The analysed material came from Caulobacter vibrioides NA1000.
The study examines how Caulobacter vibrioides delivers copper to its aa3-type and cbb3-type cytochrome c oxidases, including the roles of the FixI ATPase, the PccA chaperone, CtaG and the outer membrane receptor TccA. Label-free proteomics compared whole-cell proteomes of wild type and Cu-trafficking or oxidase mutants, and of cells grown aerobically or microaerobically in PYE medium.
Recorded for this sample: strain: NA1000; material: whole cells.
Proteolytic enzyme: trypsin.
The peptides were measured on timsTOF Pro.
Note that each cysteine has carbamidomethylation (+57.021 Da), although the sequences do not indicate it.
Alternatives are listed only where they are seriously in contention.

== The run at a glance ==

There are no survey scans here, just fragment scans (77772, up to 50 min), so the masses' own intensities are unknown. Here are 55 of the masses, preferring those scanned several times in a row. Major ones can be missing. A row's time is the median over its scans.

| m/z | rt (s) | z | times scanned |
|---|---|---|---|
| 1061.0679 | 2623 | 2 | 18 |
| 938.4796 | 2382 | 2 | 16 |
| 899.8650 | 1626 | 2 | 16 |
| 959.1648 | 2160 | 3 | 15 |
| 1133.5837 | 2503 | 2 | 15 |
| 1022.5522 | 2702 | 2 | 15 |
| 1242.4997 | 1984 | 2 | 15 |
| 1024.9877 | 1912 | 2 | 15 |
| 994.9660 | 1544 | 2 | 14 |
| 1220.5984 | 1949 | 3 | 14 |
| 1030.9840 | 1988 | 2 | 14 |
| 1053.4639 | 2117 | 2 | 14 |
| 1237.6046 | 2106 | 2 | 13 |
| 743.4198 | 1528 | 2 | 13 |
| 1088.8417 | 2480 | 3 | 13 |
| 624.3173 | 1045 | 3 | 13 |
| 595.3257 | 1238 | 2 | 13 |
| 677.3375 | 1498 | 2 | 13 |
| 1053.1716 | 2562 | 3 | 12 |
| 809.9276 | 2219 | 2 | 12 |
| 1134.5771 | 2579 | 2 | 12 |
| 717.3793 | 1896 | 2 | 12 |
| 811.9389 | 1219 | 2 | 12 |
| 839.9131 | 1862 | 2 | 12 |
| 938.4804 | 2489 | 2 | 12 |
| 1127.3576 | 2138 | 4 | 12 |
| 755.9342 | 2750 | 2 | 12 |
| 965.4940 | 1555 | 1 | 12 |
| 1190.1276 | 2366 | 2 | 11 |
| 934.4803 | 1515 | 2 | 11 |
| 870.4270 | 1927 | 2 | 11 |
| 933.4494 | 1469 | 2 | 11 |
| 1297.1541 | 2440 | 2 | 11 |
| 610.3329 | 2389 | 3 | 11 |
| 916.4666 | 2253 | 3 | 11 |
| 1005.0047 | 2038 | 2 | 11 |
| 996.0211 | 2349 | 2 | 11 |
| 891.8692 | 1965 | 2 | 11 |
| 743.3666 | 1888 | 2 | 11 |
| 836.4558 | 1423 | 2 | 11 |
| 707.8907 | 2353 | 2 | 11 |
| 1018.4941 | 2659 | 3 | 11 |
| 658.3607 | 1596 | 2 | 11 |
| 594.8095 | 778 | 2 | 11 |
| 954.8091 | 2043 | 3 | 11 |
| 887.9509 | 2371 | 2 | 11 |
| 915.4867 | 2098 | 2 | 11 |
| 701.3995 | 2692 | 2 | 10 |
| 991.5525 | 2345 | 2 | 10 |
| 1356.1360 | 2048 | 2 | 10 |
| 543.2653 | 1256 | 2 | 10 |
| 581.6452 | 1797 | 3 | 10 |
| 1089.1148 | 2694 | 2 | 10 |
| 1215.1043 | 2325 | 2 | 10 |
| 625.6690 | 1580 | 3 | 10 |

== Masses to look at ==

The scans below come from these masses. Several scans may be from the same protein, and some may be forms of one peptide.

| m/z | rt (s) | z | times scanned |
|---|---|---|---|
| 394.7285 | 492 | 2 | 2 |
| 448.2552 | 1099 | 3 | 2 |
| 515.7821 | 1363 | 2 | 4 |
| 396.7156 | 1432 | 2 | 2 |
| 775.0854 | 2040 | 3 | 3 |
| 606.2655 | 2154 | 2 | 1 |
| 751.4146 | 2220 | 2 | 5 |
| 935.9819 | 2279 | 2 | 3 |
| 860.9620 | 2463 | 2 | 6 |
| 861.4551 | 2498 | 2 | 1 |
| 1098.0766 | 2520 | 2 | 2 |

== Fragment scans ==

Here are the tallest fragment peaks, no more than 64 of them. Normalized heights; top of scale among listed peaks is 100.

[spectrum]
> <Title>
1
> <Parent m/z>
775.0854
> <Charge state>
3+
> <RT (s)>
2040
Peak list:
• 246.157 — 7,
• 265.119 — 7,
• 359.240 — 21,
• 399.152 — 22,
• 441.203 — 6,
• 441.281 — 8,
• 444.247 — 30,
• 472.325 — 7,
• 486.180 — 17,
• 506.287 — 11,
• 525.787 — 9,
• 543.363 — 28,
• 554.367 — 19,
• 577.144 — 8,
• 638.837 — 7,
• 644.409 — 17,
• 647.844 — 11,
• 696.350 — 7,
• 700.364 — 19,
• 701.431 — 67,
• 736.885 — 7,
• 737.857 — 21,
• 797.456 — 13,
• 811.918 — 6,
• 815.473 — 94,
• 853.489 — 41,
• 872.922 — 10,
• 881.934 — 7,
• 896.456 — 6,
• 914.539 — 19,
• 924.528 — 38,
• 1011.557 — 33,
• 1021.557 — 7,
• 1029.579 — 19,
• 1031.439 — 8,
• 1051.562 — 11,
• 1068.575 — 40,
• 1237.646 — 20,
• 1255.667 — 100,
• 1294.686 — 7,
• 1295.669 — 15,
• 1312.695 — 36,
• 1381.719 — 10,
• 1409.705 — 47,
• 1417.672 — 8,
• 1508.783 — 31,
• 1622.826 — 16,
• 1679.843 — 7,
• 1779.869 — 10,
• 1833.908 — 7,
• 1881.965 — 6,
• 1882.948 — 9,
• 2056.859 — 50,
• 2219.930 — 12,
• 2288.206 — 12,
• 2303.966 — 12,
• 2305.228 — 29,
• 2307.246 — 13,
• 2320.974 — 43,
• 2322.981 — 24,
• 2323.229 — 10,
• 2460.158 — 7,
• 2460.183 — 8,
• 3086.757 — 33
Fragment matches: y2 246.157, y3 359.240, y4 472.325, y5 543.363, y6 644.409, y7 701.431, y8 815.473, y9 914.539, y10 1029.579, y12 1255.667, y13 1312.695, y14^2+ 700.364, y21 1882.948, b4 441.281, b5 554.367, b10 853.489, b11 924.528, b12 1011.557, b12^2+ 506.287, b13 1068.575, b15 1294.686, b15^2+ 647.844, b16 1409.705, b17 1508.783, b18 1622.826, b18^2+ 811.918, b19 1679.843, y8-H2O 797.456, y12-H2O 1237.646, y13-NH3 1295.669, y14-H2O 1381.719, b13-NH3 1051.562, b13-H2O^2+ 525.787, b15-H2O^2+ 638.837, b16-H2O^2+ 696.350, b20-H2O^2+ 881.934, b21-H2O 1833.908, precursor 2323.229, int(GPED) 399.152
Rank 1: KQLALGGGGAASGPEDVNGTALIAR
Match probability: 99%
From: Alanine--tRNA ligase (alaS, Q9A5C1)

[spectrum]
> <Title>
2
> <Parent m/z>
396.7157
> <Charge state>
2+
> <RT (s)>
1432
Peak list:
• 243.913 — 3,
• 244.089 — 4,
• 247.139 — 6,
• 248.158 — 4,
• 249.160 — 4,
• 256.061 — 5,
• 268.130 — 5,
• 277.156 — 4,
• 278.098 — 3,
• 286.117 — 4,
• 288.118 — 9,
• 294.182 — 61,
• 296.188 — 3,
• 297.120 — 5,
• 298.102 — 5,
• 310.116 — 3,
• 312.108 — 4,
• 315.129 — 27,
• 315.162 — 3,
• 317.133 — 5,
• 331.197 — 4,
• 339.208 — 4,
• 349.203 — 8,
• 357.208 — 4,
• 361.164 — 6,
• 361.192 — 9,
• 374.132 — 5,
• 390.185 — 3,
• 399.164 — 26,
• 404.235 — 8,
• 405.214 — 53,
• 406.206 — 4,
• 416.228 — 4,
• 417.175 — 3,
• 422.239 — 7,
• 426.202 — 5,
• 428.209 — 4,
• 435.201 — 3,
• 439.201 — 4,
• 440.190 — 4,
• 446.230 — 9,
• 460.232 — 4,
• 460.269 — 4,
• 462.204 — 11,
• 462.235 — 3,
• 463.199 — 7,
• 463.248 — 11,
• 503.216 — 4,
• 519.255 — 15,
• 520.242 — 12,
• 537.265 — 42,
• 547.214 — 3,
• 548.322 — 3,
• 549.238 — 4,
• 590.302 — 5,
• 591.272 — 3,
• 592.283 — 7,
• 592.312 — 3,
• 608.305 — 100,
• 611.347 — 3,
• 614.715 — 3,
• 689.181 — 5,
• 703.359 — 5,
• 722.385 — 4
Fragment matches: y2 294.182, y3 422.239, y4 537.265, y5 608.305, y6^2+ 361.192, y2-NH3 277.156, y3-NH3 405.214, y4-H2O 519.255, y4-NH3 520.242, y5-H2O 590.302, y5-NH3 591.272, int(ADQ) 315.129
Rank 1: ALADQFK
Match probability: 99%
From: Alanine--tRNA ligase (alaS, Q9A5C1)

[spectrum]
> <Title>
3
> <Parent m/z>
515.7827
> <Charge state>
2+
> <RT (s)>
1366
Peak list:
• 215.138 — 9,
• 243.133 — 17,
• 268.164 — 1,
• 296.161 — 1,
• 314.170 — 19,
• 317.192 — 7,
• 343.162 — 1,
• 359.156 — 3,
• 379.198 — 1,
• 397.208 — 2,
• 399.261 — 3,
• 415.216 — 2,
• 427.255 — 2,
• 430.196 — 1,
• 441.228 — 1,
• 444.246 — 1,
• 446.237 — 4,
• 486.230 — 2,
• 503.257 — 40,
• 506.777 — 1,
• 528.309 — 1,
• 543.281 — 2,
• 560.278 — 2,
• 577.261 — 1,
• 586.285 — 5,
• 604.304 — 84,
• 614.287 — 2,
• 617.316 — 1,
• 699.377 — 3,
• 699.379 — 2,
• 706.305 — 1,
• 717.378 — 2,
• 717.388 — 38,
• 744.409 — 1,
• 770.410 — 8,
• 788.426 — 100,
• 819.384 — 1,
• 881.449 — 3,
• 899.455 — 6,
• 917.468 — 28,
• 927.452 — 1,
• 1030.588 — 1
Fragment matches: y3 317.192, y4 446.237, y5 503.257, y6 604.304, y7 717.388, y8 788.426, y9 917.468, b2 243.133, b3 314.170, b4 427.255, y5-NH3 486.230, y7-H2O 699.379, y8-H2O 770.410, y9-H2O 899.455, b3-H2O 296.161, a2 215.138, a4 399.261, precursor-H2O^2+ 506.777, int(TGEA) 359.156, int(EALT) 415.216
Rank 1: IEALTGEAAR
Match probability: 99%
From: Alanine--tRNA ligase (alaS, Q9A5C1)

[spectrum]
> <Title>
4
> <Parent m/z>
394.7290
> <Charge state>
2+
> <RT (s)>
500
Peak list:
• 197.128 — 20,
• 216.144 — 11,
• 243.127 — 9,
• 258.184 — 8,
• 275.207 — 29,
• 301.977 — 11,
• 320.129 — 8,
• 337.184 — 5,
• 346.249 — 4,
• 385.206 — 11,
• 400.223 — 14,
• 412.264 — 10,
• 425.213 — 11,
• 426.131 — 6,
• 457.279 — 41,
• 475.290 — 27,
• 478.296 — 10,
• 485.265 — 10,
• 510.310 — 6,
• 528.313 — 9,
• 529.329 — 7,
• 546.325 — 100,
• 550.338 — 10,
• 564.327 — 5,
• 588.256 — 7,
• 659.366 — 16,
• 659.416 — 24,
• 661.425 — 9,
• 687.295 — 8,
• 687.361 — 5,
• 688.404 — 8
Fragment matches: y2 275.207, y3 346.249, y4 475.290, y5 546.325, y6 659.416, y2-NH3 258.184, y4-H2O 457.279, y5-H2O 528.313, b4-H2O 425.213, int(AEAK) 400.223
Rank 1: ELAEAKK
Match probability: 99%
From: Alanine--tRNA ligase (alaS, Q9A5C1)

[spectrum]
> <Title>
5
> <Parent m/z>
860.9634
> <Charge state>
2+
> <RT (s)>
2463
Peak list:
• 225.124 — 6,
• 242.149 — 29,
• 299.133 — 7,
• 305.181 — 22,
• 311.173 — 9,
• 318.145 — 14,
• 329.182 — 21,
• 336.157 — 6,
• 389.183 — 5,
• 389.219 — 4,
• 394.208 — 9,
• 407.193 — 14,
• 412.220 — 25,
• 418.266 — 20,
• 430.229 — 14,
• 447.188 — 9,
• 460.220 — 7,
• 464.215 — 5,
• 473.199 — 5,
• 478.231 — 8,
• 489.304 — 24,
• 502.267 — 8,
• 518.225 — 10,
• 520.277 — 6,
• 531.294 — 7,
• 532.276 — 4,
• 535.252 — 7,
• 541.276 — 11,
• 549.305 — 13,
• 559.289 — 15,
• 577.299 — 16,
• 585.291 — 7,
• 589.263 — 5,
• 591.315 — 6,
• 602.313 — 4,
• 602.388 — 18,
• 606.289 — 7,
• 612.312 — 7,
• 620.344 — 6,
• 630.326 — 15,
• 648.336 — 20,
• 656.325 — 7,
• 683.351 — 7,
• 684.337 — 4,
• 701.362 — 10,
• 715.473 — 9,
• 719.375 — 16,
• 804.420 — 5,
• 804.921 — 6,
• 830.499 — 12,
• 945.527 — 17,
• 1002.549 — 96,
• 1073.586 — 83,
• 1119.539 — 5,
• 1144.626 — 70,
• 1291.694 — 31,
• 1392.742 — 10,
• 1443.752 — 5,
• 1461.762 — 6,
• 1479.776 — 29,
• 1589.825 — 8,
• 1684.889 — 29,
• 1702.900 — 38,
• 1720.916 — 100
Fragment matches: y3 305.181, y4 418.266, y5 489.304, y6 602.388, y7 715.473, y8 830.499, y9 945.527, y10 1002.549, y11 1073.586, y12 1144.626, y13 1291.694, y14 1392.742, y15 1479.776, y16^2+ 804.420, b2 242.149, b3 329.182, b4 430.229, b5 577.299, b6 648.336, b7 719.375, b11 1119.539, y15-H2O 1461.762, y16-H2O 1589.825, b2-NH3 225.124, b3-H2O 311.173, b4-H2O 412.220, b5-H2O 559.289, b6-H2O 630.326, b7-H2O 701.362, a5 549.305, a6 620.344, precursor 1720.916, int(STF-H2O) 318.145, int(STF) 336.157, int(STFA) 407.193, int(QSTF) 464.215, y16^2+ M+1 804.921
Rank 1: LQSTFAAGDDILALSAK
Match probability: 99%
From: TonB-dependent receptor (CCNA_02048, A0A0H3C9P0)

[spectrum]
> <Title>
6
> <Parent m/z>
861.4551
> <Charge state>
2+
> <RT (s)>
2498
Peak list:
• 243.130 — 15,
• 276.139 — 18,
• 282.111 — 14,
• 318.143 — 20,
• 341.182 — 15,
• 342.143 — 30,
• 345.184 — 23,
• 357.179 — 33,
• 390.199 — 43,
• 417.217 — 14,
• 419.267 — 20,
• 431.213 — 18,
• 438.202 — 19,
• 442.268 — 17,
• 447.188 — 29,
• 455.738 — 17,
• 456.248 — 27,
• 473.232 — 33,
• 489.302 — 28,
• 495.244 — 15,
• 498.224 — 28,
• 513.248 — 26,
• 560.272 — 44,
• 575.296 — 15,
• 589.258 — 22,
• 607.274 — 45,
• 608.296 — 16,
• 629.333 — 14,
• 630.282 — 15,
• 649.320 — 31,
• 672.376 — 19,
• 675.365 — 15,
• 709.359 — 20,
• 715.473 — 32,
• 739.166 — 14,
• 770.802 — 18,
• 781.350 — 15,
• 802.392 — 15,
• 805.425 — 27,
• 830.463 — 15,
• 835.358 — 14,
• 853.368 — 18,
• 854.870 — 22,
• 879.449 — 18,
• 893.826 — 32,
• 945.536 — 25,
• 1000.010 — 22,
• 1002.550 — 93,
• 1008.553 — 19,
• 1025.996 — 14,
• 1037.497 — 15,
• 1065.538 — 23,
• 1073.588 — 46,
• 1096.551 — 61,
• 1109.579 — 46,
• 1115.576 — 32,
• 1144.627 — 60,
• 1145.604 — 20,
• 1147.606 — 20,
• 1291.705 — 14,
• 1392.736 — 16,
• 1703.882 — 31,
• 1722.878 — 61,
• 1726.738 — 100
Compared with scan 5, this peptide measures about 0.98 Da heavier. The peaks in common include that scan's y5, y7, y9, y10, y11, y12, y13 and y14. Moved by the same mass: that scan's b2 to 243.130, b4 to 431.213, b6 to 649.320.
Fragment matches: y5 489.302, y7 715.473, y9 945.536, y10 1002.550, y11 1073.588, y12 1144.627, y13 1291.705, y14 1392.736, b2 243.130, b4 431.213, b6 649.320, b5-H2O 560.272
Rank 1: LQ(+0.98)STFAAGDDILALSAK
Match probability: 98%
From: TonB-dependent receptor (CCNA_02048, A0A0H3C9P0)

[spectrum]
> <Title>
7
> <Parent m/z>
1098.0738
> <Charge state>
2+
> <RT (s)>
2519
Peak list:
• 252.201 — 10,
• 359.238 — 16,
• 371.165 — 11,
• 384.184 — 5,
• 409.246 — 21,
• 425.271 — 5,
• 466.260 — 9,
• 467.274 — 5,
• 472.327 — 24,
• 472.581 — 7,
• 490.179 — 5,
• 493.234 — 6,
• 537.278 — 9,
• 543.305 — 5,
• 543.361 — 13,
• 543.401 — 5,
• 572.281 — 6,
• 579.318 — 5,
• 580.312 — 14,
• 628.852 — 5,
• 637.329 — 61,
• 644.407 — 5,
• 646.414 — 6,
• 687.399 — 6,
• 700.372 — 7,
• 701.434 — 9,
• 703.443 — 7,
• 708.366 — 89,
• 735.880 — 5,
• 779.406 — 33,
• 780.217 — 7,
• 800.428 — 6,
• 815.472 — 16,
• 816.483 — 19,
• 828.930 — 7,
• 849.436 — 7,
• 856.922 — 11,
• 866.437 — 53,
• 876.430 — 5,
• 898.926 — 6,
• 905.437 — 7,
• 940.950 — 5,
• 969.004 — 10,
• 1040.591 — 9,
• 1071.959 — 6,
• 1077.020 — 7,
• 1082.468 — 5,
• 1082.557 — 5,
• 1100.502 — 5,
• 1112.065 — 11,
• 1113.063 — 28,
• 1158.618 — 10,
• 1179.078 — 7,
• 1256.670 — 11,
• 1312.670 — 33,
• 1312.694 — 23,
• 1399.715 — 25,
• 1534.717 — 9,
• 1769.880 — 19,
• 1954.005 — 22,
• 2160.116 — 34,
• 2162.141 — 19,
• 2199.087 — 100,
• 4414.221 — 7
Relative to scan 1, this peptide measures about 128.10 Da lighter. Recurring here: scan 1's y3, y4, y5, y6, y7, y8, y13 and y14^2+.
Fragment matches: y3 359.238, y4 472.327, y5 543.361, y6 644.407, y7 701.434, y8 815.472, y11 1158.618, y13 1312.694, y14 1399.715, y14^2+ 700.372, y15^2+ 735.880, y19^2+ 856.922, y20 1769.880, y22 1954.005, y20-H2O^2+ 876.430, y22-NH3^2+ 969.004, b4-NH3 409.246, b5-NH3 466.260, b7-H2O 579.318, b7-NH3 580.312, b8-NH3 637.329, b9-NH3 708.366, b10-NH3 779.406, b11-NH3 866.437, b18-NH3 1534.717
Rank 1: QLALGGGGAASGPEDVNGTALIAR
Match probability: 99%
From: Alanine--tRNA ligase (alaS, Q9A5C1)

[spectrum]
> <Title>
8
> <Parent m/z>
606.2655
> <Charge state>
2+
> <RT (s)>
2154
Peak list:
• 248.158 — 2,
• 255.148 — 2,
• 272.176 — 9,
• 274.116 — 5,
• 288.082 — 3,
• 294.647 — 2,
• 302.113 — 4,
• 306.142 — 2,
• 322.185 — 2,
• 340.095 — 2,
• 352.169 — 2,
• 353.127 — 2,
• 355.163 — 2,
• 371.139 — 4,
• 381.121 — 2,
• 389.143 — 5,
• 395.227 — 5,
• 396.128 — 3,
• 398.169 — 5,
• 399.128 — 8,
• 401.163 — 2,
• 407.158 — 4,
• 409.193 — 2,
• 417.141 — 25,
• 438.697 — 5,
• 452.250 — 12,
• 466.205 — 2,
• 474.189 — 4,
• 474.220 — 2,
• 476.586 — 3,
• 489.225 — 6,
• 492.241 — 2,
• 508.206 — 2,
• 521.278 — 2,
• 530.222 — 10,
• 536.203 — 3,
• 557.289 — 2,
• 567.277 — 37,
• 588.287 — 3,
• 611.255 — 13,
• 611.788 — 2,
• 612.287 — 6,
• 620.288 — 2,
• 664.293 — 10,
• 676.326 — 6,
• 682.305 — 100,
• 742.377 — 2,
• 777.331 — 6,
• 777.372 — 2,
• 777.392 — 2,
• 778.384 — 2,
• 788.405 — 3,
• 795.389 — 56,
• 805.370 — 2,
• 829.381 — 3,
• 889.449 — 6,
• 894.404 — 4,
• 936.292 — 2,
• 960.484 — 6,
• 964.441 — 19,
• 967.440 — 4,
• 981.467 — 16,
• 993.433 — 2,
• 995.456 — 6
Fragment matches: y2 248.158, y3 395.227, y4 452.250, y5 567.277, y6 682.305, y7 795.389, y8 981.467, b3 417.141, b4 530.222, y6-H2O 664.293, y7-H2O 777.372, y8-NH3 964.441, b3-H2O 399.128, a3 389.143, int(DW-CO) 274.116, int(DN(+0.98)G) 288.082, int(DW) 302.113, int(GFT) 306.142, int(IDN(+0.98)G) 401.163
Rank 1: DDWIDN(+0.98)GFTK
Match probability: 99%
From: TonB-dependent receptor (CCNA_02048, A0A0H3C9P0)

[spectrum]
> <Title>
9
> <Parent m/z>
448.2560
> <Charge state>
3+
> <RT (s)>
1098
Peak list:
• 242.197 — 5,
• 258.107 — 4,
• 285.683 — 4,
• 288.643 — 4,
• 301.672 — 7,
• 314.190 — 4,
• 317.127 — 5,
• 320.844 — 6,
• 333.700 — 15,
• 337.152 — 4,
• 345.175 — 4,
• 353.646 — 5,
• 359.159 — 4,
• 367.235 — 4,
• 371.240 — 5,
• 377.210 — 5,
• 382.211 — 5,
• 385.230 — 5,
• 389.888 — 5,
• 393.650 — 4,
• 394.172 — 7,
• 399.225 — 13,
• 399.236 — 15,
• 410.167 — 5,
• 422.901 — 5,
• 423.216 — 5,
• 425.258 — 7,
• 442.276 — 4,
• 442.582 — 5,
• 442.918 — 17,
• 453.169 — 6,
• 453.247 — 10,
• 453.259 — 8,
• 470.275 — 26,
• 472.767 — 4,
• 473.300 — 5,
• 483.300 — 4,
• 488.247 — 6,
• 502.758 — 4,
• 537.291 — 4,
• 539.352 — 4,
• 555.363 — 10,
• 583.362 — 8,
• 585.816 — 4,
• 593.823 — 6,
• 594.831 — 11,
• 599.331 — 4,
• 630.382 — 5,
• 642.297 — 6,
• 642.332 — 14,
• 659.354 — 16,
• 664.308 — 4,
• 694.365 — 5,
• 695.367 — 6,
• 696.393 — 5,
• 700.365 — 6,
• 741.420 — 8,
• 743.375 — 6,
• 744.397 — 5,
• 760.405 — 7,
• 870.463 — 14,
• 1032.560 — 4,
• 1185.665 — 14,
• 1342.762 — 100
Fragment matches: y4 473.300, y5^2+ 301.672, y6 659.354, y7 760.405, y9^2+ 472.767, y10^2+ 537.291, y11^2+ 593.823, b3 399.236, b4 470.275, b5 583.362, b7 741.420, b8 870.463, y2-NH3 314.190, y3-NH3 385.230, y6-NH3 642.332, y7-NH3 743.375, b3-NH3 382.211, b4-NH3 453.247, b6-H2O^2+ 333.700, a2 242.197, a3 371.240, a4 442.276, a5 555.363, precursor-NH3^3+ 442.582, precursor 1342.762, int(GEA) 258.107
Rank 1: RIEALTGEAARR
Match probability: 99%
From: Alanine--tRNA ligase (alaS, Q9A5C1)

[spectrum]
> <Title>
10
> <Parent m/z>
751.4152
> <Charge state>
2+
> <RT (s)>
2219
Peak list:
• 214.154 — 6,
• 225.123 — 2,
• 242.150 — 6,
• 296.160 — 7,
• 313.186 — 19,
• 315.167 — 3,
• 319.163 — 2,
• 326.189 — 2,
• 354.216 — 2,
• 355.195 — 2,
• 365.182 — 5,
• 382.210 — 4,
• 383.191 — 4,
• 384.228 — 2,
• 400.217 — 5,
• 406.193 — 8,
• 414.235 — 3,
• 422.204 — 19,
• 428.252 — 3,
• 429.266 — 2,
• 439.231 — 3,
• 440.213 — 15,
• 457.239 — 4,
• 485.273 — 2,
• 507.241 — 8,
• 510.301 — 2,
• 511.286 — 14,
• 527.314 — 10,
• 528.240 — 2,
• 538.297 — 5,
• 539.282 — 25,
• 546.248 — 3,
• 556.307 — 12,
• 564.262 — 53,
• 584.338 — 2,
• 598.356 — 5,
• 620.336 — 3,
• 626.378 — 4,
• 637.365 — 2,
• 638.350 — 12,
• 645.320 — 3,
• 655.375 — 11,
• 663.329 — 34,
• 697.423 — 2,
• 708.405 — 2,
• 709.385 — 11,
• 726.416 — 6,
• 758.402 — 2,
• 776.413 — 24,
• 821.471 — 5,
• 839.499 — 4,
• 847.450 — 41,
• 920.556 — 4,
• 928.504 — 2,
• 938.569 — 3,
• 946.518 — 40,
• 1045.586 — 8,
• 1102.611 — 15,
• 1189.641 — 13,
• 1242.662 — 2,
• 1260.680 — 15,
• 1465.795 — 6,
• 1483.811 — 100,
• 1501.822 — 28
Fragment matches: y3 319.163, y4 406.193, y5 507.241, y6 564.262, y7 663.329, y8 776.413, y9 847.450, y10 946.518, y11 1045.586, y12 1102.611, y13 1189.641, y14 1260.680, b2 242.150, b3 313.186, b4 400.217, b5 457.239, b6 556.307, b7 655.375, b8 726.416, b9 839.499, b10 938.569, y6-H2O 546.248, y7-H2O 645.320, y8-H2O 758.402, y10-H2O 928.504, y14-H2O 1242.662, b2-NH3 225.123, b3-NH3 296.160, b4-H2O 382.210, b4-NH3 383.191, b5-H2O 439.231, b5-NH3 440.213, b6-H2O 538.297, b6-NH3 539.282, b7-H2O 637.365, b7-NH3 638.350, b8-H2O 708.405, b8-NH3 709.385, b10-H2O 920.556, a2 214.154, precursor 1501.822, int(ASGV) 315.167
Rank 1: QLASGVVALVGTSDGK
Match probability: 99%
From: Alanine--tRNA ligase (alaS, Q9A5C1)

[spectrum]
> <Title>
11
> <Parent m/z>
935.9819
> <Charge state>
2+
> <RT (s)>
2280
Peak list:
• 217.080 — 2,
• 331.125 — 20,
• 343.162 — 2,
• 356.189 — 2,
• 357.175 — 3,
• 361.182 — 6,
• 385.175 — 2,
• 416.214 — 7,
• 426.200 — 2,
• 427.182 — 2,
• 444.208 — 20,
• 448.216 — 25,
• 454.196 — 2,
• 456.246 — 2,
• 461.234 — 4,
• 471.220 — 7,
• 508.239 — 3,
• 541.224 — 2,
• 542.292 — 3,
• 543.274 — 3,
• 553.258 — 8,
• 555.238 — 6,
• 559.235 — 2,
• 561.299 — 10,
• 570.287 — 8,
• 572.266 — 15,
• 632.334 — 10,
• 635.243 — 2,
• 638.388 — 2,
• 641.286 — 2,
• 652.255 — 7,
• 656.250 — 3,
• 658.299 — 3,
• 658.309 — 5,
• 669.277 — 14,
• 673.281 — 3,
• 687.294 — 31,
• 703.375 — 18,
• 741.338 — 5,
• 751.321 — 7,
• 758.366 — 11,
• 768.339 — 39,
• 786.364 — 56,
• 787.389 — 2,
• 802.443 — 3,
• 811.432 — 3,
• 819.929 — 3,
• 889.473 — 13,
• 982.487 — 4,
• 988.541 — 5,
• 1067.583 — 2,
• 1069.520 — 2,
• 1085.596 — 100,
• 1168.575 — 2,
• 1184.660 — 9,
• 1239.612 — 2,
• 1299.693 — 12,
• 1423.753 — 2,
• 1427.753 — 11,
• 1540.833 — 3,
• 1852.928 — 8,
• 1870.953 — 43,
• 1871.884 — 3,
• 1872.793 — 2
Fragment matches: y3 361.182, y4 448.216, y5 561.299, y6 632.334, y7 703.375, y8 802.443, y9 889.473, y10 988.541, y11 1085.596, y12 1184.660, y13 1299.693, y14 1427.753, y15 1540.833, b2 217.080, b3 331.125, b4 444.208, b5 572.266, b6 687.294, b7 786.364, b9 982.487, b10 1069.520, b11 1168.575, b12 1239.612, b14 1423.753, y11-H2O 1067.583, b4-H2O 426.200, b4-NH3 427.182, b5-NH3 555.238, b6-H2O 669.277, a4 416.214, a7 758.366, precursor 1870.953, int(QDV) 343.162, int(ENL) 357.175, int(LQDV) 456.246, int(NLQD) 471.220
Rank 1: SENLQDVPVSVAAISGER
Match probability: 99%
From: TonB-dependent receptor (CCNA_02048, A0A0H3C9P0)

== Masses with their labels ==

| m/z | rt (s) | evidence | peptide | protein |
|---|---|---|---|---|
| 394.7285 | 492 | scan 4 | ELAEAKK | alaS |
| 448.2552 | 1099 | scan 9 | RIEALTGEAARR | alaS |
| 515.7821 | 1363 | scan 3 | IEALTGEAAR | alaS |
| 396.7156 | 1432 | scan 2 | ALADQFK | alaS |
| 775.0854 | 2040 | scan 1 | KQLALGGGGAASGPEDVNGTALIAR | alaS |
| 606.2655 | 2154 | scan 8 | DDWIDN(+0.98)GFTK | TonB-dependent receptor (A0A0H3C9P0) |
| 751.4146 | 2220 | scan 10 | QLASGVVALVGTSDGK | alaS |
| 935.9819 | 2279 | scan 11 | SENLQDVPVSVAAISGER | TonB-dependent receptor (A0A0H3C9P0) |
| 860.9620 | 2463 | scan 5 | LQSTFAAGDDILALSAK | TonB-dependent receptor (A0A0H3C9P0) |
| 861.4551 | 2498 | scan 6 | LQ(+0.98)STFAAGDDILALSAK | TonB-dependent receptor (A0A0H3C9P0) |
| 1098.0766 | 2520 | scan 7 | QLALGGGGAASGPEDVNGTALIAR | alaS |

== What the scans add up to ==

- Scans 1, 2, 3, 4, 7, 9 and 10: 7 peptides of Alanine--tRNA ligase (alaS, Q9A5C1). These scans cover residues 701-712, 723-729, 752-782 and 802-817 of its 880 residues.
- Scans 5, 6, 8 and 11: 3 peptides of TonB-dependent receptor (CCNA_02048, A0A0H3C9P0). These scans cover residues 49-83 and 215-224 of its 726 residues.